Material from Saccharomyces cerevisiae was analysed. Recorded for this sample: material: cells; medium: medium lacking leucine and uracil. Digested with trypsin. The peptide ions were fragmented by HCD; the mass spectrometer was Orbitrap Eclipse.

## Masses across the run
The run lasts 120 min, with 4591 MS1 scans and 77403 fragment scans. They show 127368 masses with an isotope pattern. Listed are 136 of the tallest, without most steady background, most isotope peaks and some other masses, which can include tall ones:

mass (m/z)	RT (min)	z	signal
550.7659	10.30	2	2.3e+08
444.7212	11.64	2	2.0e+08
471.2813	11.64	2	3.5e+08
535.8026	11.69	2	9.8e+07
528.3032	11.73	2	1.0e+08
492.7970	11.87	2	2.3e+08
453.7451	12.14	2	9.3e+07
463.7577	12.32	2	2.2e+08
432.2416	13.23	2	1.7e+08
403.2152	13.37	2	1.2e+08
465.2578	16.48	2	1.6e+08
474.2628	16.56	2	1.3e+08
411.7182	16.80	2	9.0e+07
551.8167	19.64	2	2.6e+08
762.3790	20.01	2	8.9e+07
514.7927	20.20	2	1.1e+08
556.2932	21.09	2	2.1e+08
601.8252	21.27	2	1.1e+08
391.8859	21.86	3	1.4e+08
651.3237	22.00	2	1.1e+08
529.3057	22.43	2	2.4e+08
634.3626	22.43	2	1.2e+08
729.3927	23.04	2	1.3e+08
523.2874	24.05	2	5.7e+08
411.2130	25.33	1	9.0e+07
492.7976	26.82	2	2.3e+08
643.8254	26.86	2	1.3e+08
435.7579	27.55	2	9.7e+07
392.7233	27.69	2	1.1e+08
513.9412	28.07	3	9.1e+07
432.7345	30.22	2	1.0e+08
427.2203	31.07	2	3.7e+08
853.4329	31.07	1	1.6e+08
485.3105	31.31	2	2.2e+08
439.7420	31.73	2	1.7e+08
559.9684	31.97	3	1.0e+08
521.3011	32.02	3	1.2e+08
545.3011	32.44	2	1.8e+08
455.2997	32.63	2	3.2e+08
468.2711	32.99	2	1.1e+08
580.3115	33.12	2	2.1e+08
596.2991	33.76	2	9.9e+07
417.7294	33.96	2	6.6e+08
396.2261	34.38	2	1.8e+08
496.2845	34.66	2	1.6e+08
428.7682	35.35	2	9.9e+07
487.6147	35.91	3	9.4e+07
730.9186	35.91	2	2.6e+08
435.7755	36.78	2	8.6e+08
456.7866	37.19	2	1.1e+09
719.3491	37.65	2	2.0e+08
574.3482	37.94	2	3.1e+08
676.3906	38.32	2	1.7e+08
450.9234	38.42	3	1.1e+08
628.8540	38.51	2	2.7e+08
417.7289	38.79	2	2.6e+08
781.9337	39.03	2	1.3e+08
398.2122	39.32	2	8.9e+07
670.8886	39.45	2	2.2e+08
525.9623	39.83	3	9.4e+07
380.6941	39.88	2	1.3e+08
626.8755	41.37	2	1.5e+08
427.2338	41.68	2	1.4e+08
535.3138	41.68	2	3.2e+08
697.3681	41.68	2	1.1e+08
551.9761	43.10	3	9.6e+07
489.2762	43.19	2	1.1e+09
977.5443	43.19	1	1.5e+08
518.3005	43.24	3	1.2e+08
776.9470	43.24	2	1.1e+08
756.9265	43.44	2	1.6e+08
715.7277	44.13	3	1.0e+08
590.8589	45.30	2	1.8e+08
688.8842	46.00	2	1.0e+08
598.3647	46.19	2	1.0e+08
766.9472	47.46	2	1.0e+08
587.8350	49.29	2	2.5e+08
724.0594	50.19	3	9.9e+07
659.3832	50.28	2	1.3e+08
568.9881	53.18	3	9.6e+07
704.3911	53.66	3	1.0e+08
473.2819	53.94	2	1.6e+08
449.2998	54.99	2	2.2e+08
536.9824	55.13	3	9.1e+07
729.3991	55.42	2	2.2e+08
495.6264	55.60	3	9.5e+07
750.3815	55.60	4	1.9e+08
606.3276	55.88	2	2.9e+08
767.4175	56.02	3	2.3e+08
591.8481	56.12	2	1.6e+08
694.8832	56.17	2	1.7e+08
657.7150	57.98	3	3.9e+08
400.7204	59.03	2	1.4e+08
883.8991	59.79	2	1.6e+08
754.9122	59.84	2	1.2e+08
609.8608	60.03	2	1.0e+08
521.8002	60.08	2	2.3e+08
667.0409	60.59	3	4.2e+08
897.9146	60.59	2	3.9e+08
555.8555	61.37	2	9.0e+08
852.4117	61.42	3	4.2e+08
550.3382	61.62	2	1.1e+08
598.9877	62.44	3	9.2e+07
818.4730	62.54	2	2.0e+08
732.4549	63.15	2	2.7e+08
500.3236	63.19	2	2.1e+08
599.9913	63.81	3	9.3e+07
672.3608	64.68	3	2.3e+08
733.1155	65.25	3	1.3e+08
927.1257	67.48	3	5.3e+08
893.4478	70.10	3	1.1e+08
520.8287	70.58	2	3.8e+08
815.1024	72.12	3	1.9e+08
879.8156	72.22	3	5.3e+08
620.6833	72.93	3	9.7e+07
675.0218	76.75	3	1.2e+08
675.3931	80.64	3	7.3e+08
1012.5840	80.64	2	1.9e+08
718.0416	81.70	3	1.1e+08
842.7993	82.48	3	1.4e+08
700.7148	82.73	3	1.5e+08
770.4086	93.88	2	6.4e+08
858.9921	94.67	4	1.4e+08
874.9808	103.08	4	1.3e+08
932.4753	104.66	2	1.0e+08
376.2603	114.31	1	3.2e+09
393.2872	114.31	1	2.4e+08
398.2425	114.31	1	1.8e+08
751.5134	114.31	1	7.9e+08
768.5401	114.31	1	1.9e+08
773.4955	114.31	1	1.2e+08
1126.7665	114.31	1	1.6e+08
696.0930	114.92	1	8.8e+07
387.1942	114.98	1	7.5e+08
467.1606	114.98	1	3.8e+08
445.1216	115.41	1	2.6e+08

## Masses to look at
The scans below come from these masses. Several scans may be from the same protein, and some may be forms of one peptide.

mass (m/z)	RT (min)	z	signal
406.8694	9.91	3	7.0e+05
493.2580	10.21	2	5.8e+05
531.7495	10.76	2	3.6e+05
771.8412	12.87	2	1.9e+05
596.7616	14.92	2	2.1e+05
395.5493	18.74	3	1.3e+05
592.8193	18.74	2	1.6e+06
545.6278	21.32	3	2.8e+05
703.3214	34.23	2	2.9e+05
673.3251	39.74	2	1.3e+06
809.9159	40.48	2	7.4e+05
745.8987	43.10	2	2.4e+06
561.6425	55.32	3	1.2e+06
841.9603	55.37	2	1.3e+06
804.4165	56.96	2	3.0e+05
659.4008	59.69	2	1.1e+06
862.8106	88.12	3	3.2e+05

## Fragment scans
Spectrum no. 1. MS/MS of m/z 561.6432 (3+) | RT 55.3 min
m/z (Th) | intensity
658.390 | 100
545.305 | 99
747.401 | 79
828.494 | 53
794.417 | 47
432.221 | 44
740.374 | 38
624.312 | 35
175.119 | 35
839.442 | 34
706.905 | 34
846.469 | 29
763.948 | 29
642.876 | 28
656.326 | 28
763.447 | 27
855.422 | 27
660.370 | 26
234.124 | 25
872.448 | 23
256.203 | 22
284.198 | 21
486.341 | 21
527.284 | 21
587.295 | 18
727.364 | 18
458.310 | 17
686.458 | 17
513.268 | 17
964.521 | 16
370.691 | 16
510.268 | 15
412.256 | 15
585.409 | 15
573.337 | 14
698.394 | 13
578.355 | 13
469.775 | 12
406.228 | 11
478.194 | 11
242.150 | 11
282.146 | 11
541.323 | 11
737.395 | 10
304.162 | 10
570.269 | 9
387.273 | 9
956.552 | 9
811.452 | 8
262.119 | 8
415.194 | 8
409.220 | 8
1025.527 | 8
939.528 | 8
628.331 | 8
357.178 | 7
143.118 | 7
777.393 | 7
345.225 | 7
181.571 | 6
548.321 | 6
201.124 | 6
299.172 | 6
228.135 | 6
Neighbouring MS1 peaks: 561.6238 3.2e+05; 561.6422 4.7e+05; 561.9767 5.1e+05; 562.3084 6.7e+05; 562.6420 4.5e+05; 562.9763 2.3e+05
Peak annotations: a(1) = 143.118, y(1) = 175.119, int LQ = 242.150, a(2) = 256.203, b(2) = 284.198, int QK[Acetyl] = 299.172, y(2) = 304.162, int LQD = 357.178, b(3) = 412.256, y(3)-NH3 = 415.194, y(3) = 432.221, y(7)-H2O^2+ = 469.775, b(8)^2+ = 513.268, b(4) = 527.284, y(4) = 545.305, a(5) = 628.331, b(5) = 656.326, y(5) = 658.390, b(6) = 727.364, y(6) = 828.494, b(7) = 855.422, y(7)-NH3 = 939.528, y(7) = 956.552, b(8) = 1025.527
Putative IDs:
1. K[Acetyl]LQDEAQK[Acetyl]LIQER - probable
Source protein: RNA polymerase-associated protein CTR9 (CTR9, P89105)

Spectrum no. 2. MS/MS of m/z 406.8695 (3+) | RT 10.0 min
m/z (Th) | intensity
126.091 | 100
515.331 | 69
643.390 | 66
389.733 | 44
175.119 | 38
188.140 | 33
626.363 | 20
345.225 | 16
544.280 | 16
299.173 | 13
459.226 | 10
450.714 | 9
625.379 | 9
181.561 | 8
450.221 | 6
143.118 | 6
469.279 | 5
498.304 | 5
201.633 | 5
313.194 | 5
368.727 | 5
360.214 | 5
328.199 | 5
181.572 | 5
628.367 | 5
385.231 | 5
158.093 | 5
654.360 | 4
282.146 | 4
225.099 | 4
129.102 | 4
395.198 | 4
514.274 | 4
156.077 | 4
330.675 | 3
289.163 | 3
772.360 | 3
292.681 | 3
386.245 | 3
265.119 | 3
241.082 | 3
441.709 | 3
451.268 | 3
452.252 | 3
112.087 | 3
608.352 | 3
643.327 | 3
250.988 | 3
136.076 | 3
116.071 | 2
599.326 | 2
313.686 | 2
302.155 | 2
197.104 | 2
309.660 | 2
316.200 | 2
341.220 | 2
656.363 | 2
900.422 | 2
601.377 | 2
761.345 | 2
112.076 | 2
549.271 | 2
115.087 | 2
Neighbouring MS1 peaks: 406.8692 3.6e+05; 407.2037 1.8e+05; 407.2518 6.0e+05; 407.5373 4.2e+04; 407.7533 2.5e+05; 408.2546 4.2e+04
Peak annotations: R-NH3 immonium = 112.087, K(ac)-NH3 immonium = 126.091, K(ac) immonium = 143.118, y(1)-NH3 = 158.093, y(1) = 175.119, y(3)^2+ = 201.633, b(2) = 302.155, y(5)^2+ = 330.675, y(3)-NH3 = 385.231, y(6)^2+ = 395.198, y(7)-H2O^2+ = 450.221, y(7)-NH3^2+ = 450.714, y(7)^2+ = 459.226, y(4)-NH3 = 514.274, y(8)^2+ = 544.280, y(6)-NH3 = 772.360, y(7)-NH3 = 900.422
Putative IDs:
1. MK[Acetyl]QEEEARR - secure
Source protein: RNA polymerase-associated protein CTR9 (CTR9, P89105)

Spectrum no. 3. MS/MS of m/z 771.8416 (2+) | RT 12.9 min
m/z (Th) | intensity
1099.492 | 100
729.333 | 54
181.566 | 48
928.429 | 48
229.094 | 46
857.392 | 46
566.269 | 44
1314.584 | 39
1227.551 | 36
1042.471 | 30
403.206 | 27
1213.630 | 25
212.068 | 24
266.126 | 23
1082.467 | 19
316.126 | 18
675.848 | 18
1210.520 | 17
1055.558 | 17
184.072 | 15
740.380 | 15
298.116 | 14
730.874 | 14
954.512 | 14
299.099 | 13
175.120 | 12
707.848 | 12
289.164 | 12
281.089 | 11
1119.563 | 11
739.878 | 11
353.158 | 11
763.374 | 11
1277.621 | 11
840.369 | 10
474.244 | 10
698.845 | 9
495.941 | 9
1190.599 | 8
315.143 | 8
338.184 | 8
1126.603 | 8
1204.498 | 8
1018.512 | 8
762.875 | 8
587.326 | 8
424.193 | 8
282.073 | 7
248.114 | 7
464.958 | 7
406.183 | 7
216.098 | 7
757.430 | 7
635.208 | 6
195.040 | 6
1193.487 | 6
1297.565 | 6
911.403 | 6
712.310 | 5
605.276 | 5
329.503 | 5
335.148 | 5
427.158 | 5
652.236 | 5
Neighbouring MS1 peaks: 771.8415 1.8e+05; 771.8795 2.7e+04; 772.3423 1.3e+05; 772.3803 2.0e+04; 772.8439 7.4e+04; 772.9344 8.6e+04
Peak annotations: y(1) = 175.120, b(2)-NH3 = 212.068, int SQ = 216.098, b(2) = 229.094, y(2) = 289.164, b(3)-H2O = 298.116, b(3)-NH3 = 299.099, b(3) = 316.126, y(3) = 403.206, b(4)-NH3 = 427.158, y(4) = 566.269, y(5)-NH3 = 712.310, y(5) = 729.333, y(6)-NH3 = 840.369, y(6) = 857.392, y(7)-NH3 = 911.403, y(7) = 928.429, y(8) = 1042.471, y(9)-NH3 = 1082.467, y(9) = 1099.492, y(10)-NH3 = 1210.520, y(10) = 1227.551, y(11)-NH3 = 1297.565, y(11) = 1314.584
Putative IDs:
1. NNSQGNAQYYNNR - secure
Source protein: Eukaryotic initiation factor 4F subunit p130 (TIF4632, P39936)

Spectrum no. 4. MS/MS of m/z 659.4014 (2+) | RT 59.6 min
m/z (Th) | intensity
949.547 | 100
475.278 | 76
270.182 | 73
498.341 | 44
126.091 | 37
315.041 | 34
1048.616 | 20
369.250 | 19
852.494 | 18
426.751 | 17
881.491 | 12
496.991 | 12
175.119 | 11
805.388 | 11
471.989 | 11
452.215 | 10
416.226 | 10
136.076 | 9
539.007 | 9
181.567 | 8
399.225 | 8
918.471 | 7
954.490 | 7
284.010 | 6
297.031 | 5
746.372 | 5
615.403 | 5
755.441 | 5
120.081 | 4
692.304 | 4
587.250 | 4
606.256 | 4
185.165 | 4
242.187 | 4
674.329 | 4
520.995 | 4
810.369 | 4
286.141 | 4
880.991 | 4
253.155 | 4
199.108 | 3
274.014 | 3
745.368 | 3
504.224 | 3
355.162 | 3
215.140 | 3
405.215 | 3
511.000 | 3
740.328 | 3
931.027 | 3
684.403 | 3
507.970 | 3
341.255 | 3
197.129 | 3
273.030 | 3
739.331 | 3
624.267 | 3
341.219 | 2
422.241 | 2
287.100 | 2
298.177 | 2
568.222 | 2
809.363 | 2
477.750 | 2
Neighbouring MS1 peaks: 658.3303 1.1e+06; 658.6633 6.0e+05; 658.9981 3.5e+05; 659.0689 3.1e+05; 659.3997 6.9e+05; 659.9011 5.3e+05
Peak annotations: K(ac)-NH3 immonium = 126.091, y(1) = 175.119, int VP = 197.129, a(2) = 242.187, b(2)-NH3 = 253.155, b(2) = 270.182, a(3) = 341.255, int PAAD = 355.162, b(3) = 369.250, y(8)^2+ = 426.751, int PPAAD = 452.215, y(9)^2+ = 475.278, y(4) = 498.341, y(6) = 684.403, y(7) = 755.441, y(8) = 852.494, y(9) = 949.547, y(10) = 1048.616
Putative IDs:
1. VK[Acetyl]VPPAADPLLR - secure
Source protein: Protein YSC84 (YSC84, P32793)

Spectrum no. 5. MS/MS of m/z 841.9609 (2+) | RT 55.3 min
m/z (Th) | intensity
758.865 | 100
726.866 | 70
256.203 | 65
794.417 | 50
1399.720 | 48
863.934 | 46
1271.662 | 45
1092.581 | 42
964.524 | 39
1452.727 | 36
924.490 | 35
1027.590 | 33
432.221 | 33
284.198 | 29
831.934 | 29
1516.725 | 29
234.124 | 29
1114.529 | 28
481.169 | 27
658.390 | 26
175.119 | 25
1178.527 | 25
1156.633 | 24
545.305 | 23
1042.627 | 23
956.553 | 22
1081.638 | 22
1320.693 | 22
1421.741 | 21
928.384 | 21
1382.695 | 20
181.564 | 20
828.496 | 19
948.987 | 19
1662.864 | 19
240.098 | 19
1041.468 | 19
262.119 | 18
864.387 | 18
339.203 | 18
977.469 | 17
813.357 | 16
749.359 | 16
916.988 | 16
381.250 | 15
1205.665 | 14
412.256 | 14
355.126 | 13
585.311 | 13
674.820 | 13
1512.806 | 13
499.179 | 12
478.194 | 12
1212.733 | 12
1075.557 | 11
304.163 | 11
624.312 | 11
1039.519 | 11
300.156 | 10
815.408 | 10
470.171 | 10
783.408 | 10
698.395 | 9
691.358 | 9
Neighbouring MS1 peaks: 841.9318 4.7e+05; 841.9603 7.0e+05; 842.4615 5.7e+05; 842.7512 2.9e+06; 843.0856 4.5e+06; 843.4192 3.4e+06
The same neutral mass as scan 1, at another charge and at about the same time. The peaks in common include scan 1's b(3), y(1), y(2), y(3), y(4), y(5), y(6) and y(7).
Peak annotations: y(1) = 175.119, a(2) = 256.203, b(2) = 284.198, y(2) = 304.163, b(3) = 412.256, y(3) = 432.221, y(4) = 545.305, y(5) = 658.390, y(11)-H2O^2+ = 691.358, y(6) = 828.496, y(7) = 956.553, y(8) = 1027.590, y(9) = 1156.633, y(10) = 1271.662, y(11)-NH3 = 1382.695, y(11) = 1399.720, y(12) = 1512.806
Putative IDs:
1. K[Acetyl]LQDEAQK[Acetyl]LIQER - probable
Source protein: RNA polymerase-associated protein CTR9 (CTR9, P89105)

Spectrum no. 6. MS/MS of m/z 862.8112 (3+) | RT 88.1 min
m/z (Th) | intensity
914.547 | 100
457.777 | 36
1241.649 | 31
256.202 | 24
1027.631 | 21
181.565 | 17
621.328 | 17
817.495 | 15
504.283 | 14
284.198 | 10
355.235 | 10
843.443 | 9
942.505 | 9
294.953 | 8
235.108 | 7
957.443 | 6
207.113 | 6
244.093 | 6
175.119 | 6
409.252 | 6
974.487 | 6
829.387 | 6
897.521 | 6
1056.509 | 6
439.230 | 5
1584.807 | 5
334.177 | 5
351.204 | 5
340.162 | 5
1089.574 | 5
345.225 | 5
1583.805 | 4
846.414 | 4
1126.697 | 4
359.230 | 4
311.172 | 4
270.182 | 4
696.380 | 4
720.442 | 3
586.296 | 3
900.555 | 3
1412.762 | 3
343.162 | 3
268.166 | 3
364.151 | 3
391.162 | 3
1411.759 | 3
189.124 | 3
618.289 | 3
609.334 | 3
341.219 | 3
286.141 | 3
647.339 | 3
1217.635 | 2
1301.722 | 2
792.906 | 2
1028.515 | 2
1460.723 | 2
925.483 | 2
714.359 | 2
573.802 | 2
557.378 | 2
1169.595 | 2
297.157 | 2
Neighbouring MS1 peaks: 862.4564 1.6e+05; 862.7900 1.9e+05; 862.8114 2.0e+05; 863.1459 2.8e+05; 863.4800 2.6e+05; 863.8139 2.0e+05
Peak annotations: y(1) = 175.119, a(2) = 207.113, b(2) = 235.108, int DQ = 244.093, int LK[Acetyl]-CO = 256.202, int K[Acetyl]P = 268.166, int VK[Acetyl] = 270.182, int LK[Acetyl] = 284.198, b(3) = 334.177, int PNQ = 340.162, int QVI = 341.219, int DQV = 343.162, y(2) = 345.225, int FGAD = 391.162, y(6)^2+ = 409.252, int PNQV = 439.230, y(7)^2+ = 457.777, b(4) = 504.283, y(4) = 557.378, b(10)^2+ = 573.802, int PNQVF = 586.296, y(5) = 720.442, y(6) = 817.495, b(7) = 843.443, y(7)-NH3 = 897.521, y(7) = 914.547, b(8)-NH3 = 925.483, b(8) = 942.505, y(8) = 1027.631, b(9) = 1089.574, y(9) = 1126.697, b(11) = 1217.635, b(13) = 1460.723
Putative IDs:
1. SFVK[Acetyl]PNQVFGADQVIPPYVLK[Acetyl]R - probable
Source protein: Protein YSC84 (YSC84, P32793)

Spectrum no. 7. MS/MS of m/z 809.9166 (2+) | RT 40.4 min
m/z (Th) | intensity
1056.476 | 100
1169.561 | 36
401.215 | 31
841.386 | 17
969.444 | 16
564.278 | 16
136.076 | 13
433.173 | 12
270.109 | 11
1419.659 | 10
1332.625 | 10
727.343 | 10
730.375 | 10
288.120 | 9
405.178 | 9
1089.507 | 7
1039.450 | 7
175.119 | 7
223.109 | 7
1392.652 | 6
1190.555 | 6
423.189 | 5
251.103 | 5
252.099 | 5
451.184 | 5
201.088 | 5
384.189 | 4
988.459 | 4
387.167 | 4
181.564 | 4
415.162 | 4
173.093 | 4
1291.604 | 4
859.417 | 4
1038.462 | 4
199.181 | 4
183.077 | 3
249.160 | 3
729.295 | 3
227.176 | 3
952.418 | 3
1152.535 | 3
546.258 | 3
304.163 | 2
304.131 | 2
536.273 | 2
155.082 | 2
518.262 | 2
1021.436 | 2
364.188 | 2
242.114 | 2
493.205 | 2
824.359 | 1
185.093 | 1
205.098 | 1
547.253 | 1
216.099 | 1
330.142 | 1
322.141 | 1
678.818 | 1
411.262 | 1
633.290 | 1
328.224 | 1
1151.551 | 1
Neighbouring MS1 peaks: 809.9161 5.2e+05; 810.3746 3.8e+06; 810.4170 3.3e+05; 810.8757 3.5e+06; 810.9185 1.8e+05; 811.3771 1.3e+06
Peak annotations: y(1) = 175.119, a(2) = 199.181, b(2) = 227.176, y(2) = 304.163, b(3) = 328.224, b(4)-H2O = 411.262, y(6) = 730.375, y(7) = 859.417, y(8) = 988.459, y(9) = 1089.507, y(10) = 1190.555, y(11) = 1291.604, y(12) = 1392.652
Putative IDs:
1. ILTTTTEEPSLEER - probable
Source protein: Transcriptional activator protein UGA3 (UGA3, P26370)

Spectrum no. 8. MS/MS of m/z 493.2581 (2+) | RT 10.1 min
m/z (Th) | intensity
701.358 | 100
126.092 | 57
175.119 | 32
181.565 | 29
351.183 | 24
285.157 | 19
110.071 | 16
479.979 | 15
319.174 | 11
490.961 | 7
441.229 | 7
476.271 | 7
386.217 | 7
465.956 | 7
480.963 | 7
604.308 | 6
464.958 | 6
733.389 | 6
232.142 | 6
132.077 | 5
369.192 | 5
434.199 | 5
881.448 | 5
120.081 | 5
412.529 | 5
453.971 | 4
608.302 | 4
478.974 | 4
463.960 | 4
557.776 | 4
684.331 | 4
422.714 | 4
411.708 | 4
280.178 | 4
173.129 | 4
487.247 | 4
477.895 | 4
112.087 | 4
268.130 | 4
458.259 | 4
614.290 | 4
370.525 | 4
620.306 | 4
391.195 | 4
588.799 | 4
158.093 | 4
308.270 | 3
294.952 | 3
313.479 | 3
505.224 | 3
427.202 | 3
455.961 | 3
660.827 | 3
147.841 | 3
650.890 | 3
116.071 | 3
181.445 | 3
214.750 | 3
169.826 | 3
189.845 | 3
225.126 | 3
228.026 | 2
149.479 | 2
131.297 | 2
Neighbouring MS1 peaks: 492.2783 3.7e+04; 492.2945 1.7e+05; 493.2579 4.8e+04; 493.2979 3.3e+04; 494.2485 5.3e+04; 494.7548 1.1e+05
Peak annotations: R-NH3 immonium = 112.087, K(ac)-NH3 immonium = 126.092, y(1)-NH3 = 158.093, y(1) = 175.119, y(2) = 232.142, b(2)-NH3 = 268.130, b(2) = 285.157, y(3) = 319.174, y(6)^2+ = 351.183, y(4) = 434.199, y(5) = 604.308, y(6)-NH3 = 684.331, y(6) = 701.358
Putative IDs:
1. NK[Acetyl]PK[Acetyl]DSGR - probable
Source protein: Eukaryotic initiation factor 4F subunit p130 (TIF4632, P39936)

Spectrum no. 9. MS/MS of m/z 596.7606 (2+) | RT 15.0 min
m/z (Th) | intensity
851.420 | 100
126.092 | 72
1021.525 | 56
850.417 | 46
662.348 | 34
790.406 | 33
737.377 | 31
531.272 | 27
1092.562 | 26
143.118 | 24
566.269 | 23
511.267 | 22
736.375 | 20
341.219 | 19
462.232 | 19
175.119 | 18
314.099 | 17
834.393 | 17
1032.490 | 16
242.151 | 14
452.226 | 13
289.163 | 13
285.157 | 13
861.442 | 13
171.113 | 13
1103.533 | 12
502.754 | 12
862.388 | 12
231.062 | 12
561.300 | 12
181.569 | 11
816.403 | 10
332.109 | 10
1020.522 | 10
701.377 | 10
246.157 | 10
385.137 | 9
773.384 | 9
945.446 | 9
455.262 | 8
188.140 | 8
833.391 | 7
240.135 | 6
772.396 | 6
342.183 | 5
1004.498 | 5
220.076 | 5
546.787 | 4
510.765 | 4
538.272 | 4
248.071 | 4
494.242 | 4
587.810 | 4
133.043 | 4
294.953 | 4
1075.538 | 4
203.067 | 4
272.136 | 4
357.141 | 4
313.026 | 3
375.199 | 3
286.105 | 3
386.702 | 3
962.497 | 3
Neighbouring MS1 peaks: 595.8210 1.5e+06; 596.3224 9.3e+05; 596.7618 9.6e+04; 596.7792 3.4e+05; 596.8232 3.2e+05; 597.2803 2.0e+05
Peak annotations: K(ac)-NH3 immonium = 126.092, a(1) = 133.043, K(ac) immonium = 143.118, y(1) = 175.119, a(2) = 220.076, b(2) = 248.071, y(4) = 531.272, y(5) = 701.377, y(6) = 816.403, y(7) = 945.446, y(8) = 1032.490
Putative IDs:
1. C[Carbamidomethyl]SEDK[Acetyl]PVC[Carbamidomethyl]R - probable
Source protein: Transcriptional activator protein UGA3 (UGA3, P26370)
Probable co-eluting peptide: DDTAQTVSEAR (2+), giving b(2) = 231.062, y(2) = 246.157, b(3) = 332.109, y(3) = 375.199, y(4) = 462.232, y(5) = 561.300, y(6) = 662.348, y(7) = 790.406, y(8) = 861.442, y(9) = 962.497

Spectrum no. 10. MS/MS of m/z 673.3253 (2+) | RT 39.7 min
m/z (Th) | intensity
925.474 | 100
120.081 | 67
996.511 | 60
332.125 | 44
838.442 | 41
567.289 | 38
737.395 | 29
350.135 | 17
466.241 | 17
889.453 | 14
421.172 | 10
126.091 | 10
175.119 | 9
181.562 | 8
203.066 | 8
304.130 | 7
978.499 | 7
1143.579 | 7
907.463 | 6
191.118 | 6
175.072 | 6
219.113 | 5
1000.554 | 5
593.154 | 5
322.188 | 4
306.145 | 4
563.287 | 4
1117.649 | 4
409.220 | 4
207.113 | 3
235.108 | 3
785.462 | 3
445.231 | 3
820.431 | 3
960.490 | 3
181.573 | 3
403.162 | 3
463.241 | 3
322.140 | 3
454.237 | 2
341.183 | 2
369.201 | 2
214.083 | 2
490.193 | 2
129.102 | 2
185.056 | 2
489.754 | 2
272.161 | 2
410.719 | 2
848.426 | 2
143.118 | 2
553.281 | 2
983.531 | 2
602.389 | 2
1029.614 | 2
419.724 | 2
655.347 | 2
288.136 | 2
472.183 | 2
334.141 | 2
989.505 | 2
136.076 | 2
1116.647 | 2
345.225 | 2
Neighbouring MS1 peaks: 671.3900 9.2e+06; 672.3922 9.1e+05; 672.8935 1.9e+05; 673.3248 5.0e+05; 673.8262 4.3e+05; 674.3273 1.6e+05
Peak annotations: F immonium = 120.081, K(ac)-NH3 immonium = 126.091, K(ac) immonium = 143.118, a(2) = 175.072, y(1) = 175.119, b(2)-H2O = 185.056, int FA-CO = 191.118, b(2) = 203.066, int SF-CO = 207.113, int FA = 219.113, int SF = 235.108, int TK[Acetyl] = 272.161, int SFA-H2O = 288.136, int SFA = 306.145, a(3) = 322.140, y(2) = 322.188, b(3)-H2O = 332.125, b(3) = 350.135, y(6)^2+ = 369.201, b(4)-H2O = 403.162, y(3) = 409.220, y(7)-H2O^2+ = 410.719, y(7)^2+ = 419.724, b(4) = 421.172, y(8)-H2O^2+ = 454.237, y(8)^2+ = 463.241, y(4) = 466.241, y(9)-H2O^2+ = 489.754, b(5)-H2O = 490.193, y(10)-H2O^2+ = 563.287, y(5) = 567.289, y(6) = 737.395, y(7)-H2O = 820.431, y(7) = 838.442, y(8)-H2O = 907.463, y(8) = 925.474, y(9)-H2O = 978.499, y(9) = 996.511, y(10) = 1143.579
Putative IDs:
1. DSFASTK[Acetyl]TGSFR - secure
Source protein: Eukaryotic initiation factor 4F subunit p130 (TIF4632, P39936)

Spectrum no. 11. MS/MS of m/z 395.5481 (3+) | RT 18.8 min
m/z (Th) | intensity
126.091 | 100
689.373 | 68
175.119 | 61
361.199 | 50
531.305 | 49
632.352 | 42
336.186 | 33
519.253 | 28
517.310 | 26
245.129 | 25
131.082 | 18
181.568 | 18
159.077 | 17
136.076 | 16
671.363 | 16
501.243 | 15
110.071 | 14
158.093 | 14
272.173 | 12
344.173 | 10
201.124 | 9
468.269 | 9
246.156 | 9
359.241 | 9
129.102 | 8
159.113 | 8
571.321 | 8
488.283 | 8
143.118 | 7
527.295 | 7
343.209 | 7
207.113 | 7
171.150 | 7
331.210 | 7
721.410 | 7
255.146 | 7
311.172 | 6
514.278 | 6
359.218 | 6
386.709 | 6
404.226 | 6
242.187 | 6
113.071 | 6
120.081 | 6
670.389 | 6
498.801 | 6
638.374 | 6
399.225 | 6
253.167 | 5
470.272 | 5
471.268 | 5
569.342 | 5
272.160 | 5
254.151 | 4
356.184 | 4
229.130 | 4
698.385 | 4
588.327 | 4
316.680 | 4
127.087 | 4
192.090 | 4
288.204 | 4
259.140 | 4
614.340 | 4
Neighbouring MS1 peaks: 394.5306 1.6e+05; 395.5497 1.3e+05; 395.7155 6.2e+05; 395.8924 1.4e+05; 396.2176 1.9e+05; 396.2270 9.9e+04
Peak annotations: K(ac)-NH3 immonium = 126.091, a(1) = 143.118, y(1)-NH3 = 158.093, y(1) = 175.119, a(2) = 242.187, y(2)-NH3 = 255.146, y(2) = 272.173, y(3) = 343.209, b(3) = 399.225, y(4) = 471.268
Putative IDs:
1. K[Acetyl]VEEVSQAPR - probable
Source protein: Eukaryotic initiation factor 4F subunit p130 (TIF4632, P39936)

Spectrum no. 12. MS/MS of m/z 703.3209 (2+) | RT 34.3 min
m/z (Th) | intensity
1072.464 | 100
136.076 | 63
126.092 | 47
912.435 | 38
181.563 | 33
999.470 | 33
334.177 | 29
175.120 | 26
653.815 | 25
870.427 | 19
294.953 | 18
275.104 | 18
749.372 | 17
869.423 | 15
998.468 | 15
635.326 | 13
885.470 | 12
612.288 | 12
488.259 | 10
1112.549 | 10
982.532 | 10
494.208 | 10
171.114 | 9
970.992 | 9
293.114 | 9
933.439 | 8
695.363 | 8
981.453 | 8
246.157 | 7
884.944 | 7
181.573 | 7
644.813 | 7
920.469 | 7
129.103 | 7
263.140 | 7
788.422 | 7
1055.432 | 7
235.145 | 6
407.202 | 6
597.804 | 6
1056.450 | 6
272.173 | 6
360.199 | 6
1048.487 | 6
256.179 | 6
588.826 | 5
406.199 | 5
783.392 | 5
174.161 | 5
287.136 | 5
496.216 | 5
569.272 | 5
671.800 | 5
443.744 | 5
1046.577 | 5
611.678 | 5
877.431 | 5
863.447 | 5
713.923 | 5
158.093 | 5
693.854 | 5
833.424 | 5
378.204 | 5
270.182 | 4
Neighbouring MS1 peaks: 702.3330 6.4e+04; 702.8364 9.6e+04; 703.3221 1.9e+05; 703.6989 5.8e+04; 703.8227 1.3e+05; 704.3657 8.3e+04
Peak annotations: K(ac)-NH3 immonium = 126.092, Y immonium = 136.076, y(1)-NH3 = 158.093, y(1) = 175.120, y(2) = 246.157, b(2) = 334.177, y(3) = 360.199, y(4) = 488.259, b(3) = 494.208, y(5) = 635.326, y(6) = 749.372, y(7) = 912.435, y(8)-NH3 = 1055.432, y(8) = 1072.464
Putative IDs:
1. YK[Acetyl]C[Carbamidomethyl]YNFQNAR - probable
Source protein: Transcriptional activator protein UGA3 (UGA3, P26370)

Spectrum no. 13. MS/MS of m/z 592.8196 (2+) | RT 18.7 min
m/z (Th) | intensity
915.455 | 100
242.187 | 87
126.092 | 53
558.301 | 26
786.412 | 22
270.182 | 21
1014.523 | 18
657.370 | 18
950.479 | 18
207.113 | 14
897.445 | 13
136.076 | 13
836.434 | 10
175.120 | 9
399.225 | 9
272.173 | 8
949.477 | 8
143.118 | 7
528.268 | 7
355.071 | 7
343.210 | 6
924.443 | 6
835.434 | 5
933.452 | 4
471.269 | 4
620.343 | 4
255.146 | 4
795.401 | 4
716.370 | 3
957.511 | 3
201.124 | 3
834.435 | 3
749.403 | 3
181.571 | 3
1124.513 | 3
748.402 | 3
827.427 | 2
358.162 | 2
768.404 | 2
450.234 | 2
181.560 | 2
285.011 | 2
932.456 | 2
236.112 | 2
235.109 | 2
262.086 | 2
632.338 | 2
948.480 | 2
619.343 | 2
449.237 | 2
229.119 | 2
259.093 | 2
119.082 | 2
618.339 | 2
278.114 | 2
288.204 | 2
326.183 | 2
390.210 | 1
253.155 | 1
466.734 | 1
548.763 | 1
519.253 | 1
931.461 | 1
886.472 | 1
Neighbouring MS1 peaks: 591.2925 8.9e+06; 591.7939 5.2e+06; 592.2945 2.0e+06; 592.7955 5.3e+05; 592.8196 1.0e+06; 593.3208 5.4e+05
Same neutral mass as scan 11, in a different charge state and at about the same time. Recurring here: that scan's b(3), y(1), y(2), y(3) and y(4).
Peak annotations: K(ac)-NH3 immonium = 126.092, a(1) = 143.118, y(1) = 175.120, int VE-CO = 201.124, int VE = 229.119, a(2) = 242.187, b(2)-NH3 = 253.155, y(2)-NH3 = 255.146, int EE = 259.093, b(2) = 270.182, y(2) = 272.173, y(3)-NH3 = 326.183, y(3) = 343.210, int VEE = 358.162, b(3) = 399.225, y(4) = 471.269, b(4) = 528.268, y(5) = 558.301, y(6) = 657.370, y(7)-H2O = 768.404, y(7) = 786.412, y(8)-H2O = 897.445, y(8) = 915.455, y(9) = 1014.523
Putative IDs:
1. K[Acetyl]VEEVSQAPR - secure
Source protein: Eukaryotic initiation factor 4F subunit p130 (TIF4632, P39936)
Probable co-eluting peptide: TC[Carbamidomethyl]EYIESQR (2+), giving b(2) = 262.086, y(3) = 390.210, y(4) = 519.253, y(5) = 632.338, y(6) = 795.401, y(7) = 924.443

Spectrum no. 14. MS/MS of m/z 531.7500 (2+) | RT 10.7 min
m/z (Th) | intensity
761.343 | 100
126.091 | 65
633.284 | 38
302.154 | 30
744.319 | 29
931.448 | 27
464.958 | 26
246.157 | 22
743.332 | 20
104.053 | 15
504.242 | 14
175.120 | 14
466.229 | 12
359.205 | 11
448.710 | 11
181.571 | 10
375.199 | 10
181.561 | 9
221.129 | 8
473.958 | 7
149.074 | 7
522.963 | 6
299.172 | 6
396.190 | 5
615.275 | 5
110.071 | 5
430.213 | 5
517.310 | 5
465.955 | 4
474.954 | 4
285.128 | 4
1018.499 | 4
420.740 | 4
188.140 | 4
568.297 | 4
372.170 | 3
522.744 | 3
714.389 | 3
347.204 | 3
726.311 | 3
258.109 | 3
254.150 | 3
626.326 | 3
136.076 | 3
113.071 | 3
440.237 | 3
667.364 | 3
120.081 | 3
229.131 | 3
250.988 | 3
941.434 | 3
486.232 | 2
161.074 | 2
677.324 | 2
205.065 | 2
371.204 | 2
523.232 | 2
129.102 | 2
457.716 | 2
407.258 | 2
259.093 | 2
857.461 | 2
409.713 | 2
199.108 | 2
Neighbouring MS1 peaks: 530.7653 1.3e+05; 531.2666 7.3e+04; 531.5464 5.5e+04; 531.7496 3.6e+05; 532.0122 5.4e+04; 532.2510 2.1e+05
Compared with scan 2, this peptide measures about 156.10 Da lighter. Recurring here: scan 2's b(2) and y(1). Moved by the same mass, divided by the ion's charge: that scan's y(8)^2+ to 466.229 (y(7)^2+ here).
Peak annotations: M immonium = 104.053, K(ac)-NH3 immonium = 126.091, y(1) = 175.120, y(2)-NH3 = 229.131, y(2) = 246.157, int QE = 258.109, int EE = 259.093, b(2)-NH3 = 285.128, int K[Acetyl]Q = 299.172, b(2) = 302.154, y(6)-H2O^2+ = 372.170, y(3) = 375.199, b(3) = 430.213, y(7)-NH3^2+ = 457.716, y(7)^2+ = 466.229, y(4)-H2O = 486.232, y(4) = 504.242, p-H2O^2+ = 522.744, p-NH3^2+ = 523.232, y(5)-H2O = 615.275, y(5) = 633.284, y(6)-H2O = 743.332, y(6)-NH3 = 744.319, y(6) = 761.343, y(7) = 931.448
Putative IDs:
1. MK[Acetyl]QEEEAR - secure
Source protein: RNA polymerase-associated protein CTR9 (CTR9, P89105)

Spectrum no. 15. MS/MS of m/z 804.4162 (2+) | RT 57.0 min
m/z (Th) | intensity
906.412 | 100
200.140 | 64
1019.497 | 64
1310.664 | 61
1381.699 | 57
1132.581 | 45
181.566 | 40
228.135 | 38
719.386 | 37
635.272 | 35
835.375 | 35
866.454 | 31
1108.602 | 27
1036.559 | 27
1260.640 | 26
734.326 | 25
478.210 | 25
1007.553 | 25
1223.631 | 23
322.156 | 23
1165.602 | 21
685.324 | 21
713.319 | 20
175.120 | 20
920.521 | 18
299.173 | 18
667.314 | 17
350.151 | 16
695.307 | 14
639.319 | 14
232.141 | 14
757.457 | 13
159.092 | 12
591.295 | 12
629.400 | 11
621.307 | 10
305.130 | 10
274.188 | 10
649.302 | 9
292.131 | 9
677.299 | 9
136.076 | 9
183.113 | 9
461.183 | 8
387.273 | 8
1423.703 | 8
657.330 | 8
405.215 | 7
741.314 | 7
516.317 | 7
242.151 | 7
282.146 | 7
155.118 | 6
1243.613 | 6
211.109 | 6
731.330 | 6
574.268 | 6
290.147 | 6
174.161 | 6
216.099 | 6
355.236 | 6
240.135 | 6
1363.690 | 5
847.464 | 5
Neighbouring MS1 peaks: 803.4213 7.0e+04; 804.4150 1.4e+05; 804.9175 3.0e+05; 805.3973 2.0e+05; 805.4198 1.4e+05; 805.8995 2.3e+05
Peak annotations: Y immonium = 136.076, y(1) = 175.120, b(2) = 216.099, y(2) = 274.188, y(6) = 719.386, y(7) = 866.454, y(9) = 1036.559, y(10) = 1165.602
Putative IDs:
1. TNGK[Acetyl]EGIFPANYVR - probable
Source protein: Protein YSC84 (YSC84, P32793)

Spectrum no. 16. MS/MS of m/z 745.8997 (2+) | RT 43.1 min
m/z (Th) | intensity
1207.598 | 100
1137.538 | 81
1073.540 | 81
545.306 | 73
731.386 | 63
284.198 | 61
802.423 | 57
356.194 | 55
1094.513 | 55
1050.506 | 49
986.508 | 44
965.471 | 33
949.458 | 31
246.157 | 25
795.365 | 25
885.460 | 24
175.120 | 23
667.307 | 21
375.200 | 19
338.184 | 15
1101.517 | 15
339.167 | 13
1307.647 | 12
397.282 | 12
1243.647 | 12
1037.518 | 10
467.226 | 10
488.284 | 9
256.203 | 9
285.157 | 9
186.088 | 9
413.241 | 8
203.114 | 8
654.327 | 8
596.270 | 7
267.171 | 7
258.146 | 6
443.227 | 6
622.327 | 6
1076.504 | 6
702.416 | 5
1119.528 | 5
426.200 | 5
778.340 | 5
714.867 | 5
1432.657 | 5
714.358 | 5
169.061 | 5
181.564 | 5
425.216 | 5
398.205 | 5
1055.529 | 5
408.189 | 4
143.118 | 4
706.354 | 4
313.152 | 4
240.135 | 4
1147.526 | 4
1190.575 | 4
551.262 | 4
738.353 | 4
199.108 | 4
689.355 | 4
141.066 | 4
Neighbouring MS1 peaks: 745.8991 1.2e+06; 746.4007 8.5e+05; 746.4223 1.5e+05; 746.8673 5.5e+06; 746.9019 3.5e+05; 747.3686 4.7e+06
Peak annotations: K(ac) immonium = 143.118, y(1) = 175.120, a(2) = 256.203, b(2)-NH3 = 267.171, b(2) = 284.198, y(2) = 338.184, b(3) = 397.282, int K[Acetyl]LE = 413.241, y(3) = 467.226, y(4) = 596.270, y(5) = 667.307, y(10)^2+ = 689.355, y(6)-NH3 = 778.340, y(6) = 795.365, y(7) = 965.471, y(8)-H2O = 1076.504, y(8) = 1094.513, y(9)-NH3 = 1190.575, y(9) = 1207.598
Putative IDs:
1. LK[Acetyl]LEK[Acetyl]QAEEYR - probable
Source protein: RNA polymerase-associated protein CTR9 (CTR9, P89105)

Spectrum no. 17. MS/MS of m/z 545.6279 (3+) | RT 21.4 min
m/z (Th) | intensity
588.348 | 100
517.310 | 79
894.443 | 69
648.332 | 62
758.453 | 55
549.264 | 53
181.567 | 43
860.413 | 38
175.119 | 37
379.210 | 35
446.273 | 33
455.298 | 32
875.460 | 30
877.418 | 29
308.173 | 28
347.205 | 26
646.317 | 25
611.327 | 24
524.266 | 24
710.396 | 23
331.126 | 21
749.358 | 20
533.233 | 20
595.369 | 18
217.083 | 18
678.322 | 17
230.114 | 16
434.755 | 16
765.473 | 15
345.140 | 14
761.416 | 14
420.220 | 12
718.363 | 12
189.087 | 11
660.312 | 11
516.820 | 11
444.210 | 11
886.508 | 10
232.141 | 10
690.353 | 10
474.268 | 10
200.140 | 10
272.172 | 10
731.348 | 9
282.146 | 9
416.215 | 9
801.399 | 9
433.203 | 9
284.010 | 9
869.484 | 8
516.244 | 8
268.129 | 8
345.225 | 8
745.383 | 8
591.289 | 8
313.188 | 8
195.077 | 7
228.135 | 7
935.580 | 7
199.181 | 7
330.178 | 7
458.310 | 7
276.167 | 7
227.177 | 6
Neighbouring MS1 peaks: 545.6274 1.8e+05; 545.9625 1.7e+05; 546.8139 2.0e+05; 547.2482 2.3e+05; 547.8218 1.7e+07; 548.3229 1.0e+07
Peak annotations: y(1) = 175.119, y(2) = 276.167, b(2) = 308.173, int K[Acetyl]AA = 313.188, y(3)-NH3 = 330.178, y(3) = 347.205, b(3) = 379.210, y(8)-H2O^2+ = 434.755, y(4) = 446.273, y(5) = 517.310, b(9)^2+ = 524.266, y(6) = 588.348, b(5) = 591.289, b(6)-H2O = 660.312, b(6) = 678.322, b(7)-H2O = 731.348, b(7) = 749.358, y(7) = 758.453, y(8)-NH3 = 869.484, b(8) = 877.418, y(8) = 886.508
Putative IDs:
1. K[Acetyl]HAPDSAQK[Acetyl]AAVATR - probable
Source protein: Transcriptional activator protein UGA3 (UGA3, P26370)

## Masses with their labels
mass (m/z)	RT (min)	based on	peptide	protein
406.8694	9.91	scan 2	MK[Acetyl]QEEEARR	CTR9
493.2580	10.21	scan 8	NK[Acetyl]PK[Acetyl]DSGR	TIF4632
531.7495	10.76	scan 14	MK[Acetyl]QEEEAR	CTR9
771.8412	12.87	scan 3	NNSQGNAQYYNNR	TIF4632
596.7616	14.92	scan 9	C[Carbamidomethyl]SEDK[Acetyl]PVC[Carbamidomethyl]R	UGA3
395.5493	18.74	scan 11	K[Acetyl]VEEVSQAPR	TIF4632
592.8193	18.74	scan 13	K[Acetyl]VEEVSQAPR	TIF4632
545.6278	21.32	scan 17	K[Acetyl]HAPDSAQK[Acetyl]AAVATR	UGA3
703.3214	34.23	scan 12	YK[Acetyl]C[Carbamidomethyl]YNFQNAR	UGA3
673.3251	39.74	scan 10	DSFASTK[Acetyl]TGSFR	TIF4632
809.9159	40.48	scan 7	ILTTTTEEPSLEER	UGA3
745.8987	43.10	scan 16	LK[Acetyl]LEK[Acetyl]QAEEYR	CTR9
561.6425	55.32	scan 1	K[Acetyl]LQDEAQK[Acetyl]LIQER	CTR9
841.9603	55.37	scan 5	K[Acetyl]LQDEAQK[Acetyl]LIQER	CTR9
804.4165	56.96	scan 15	TNGK[Acetyl]EGIFPANYVR	YSC84
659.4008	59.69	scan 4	VK[Acetyl]VPPAADPLLR	YSC84
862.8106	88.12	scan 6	SFVK[Acetyl]PNQVFGADQVIPPYVLK[Acetyl]R	YSC84

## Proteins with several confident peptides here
- Scans 1, 2, 5, 14 and 16: 4 peptides of RNA polymerase-associated protein CTR9 (CTR9, P89105). These scans cover residues 928-960 of its 1077 residues.
- Scans 3, 8, 10, 11 and 13: 4 peptides of Eukaryotic initiation factor 4F subunit p130 (TIF4632, P39936). These scans cover residues 72-84, 460-467, 871-882 and 890-899 of its 914 residues.
- Scans 4, 6 and 15: 3 peptides of Protein YSC84 (YSC84, P32793). These scans cover residues 24-45, 198-209 and 453-466 of its 468 residues.
- Scans 7, 9, 12 and 17: 4 peptides of Transcriptional activator protein UGA3 (UGA3, P26370). These scans cover residues 27-35, 73-87, 257-270 and 486-495 of its 528 residues.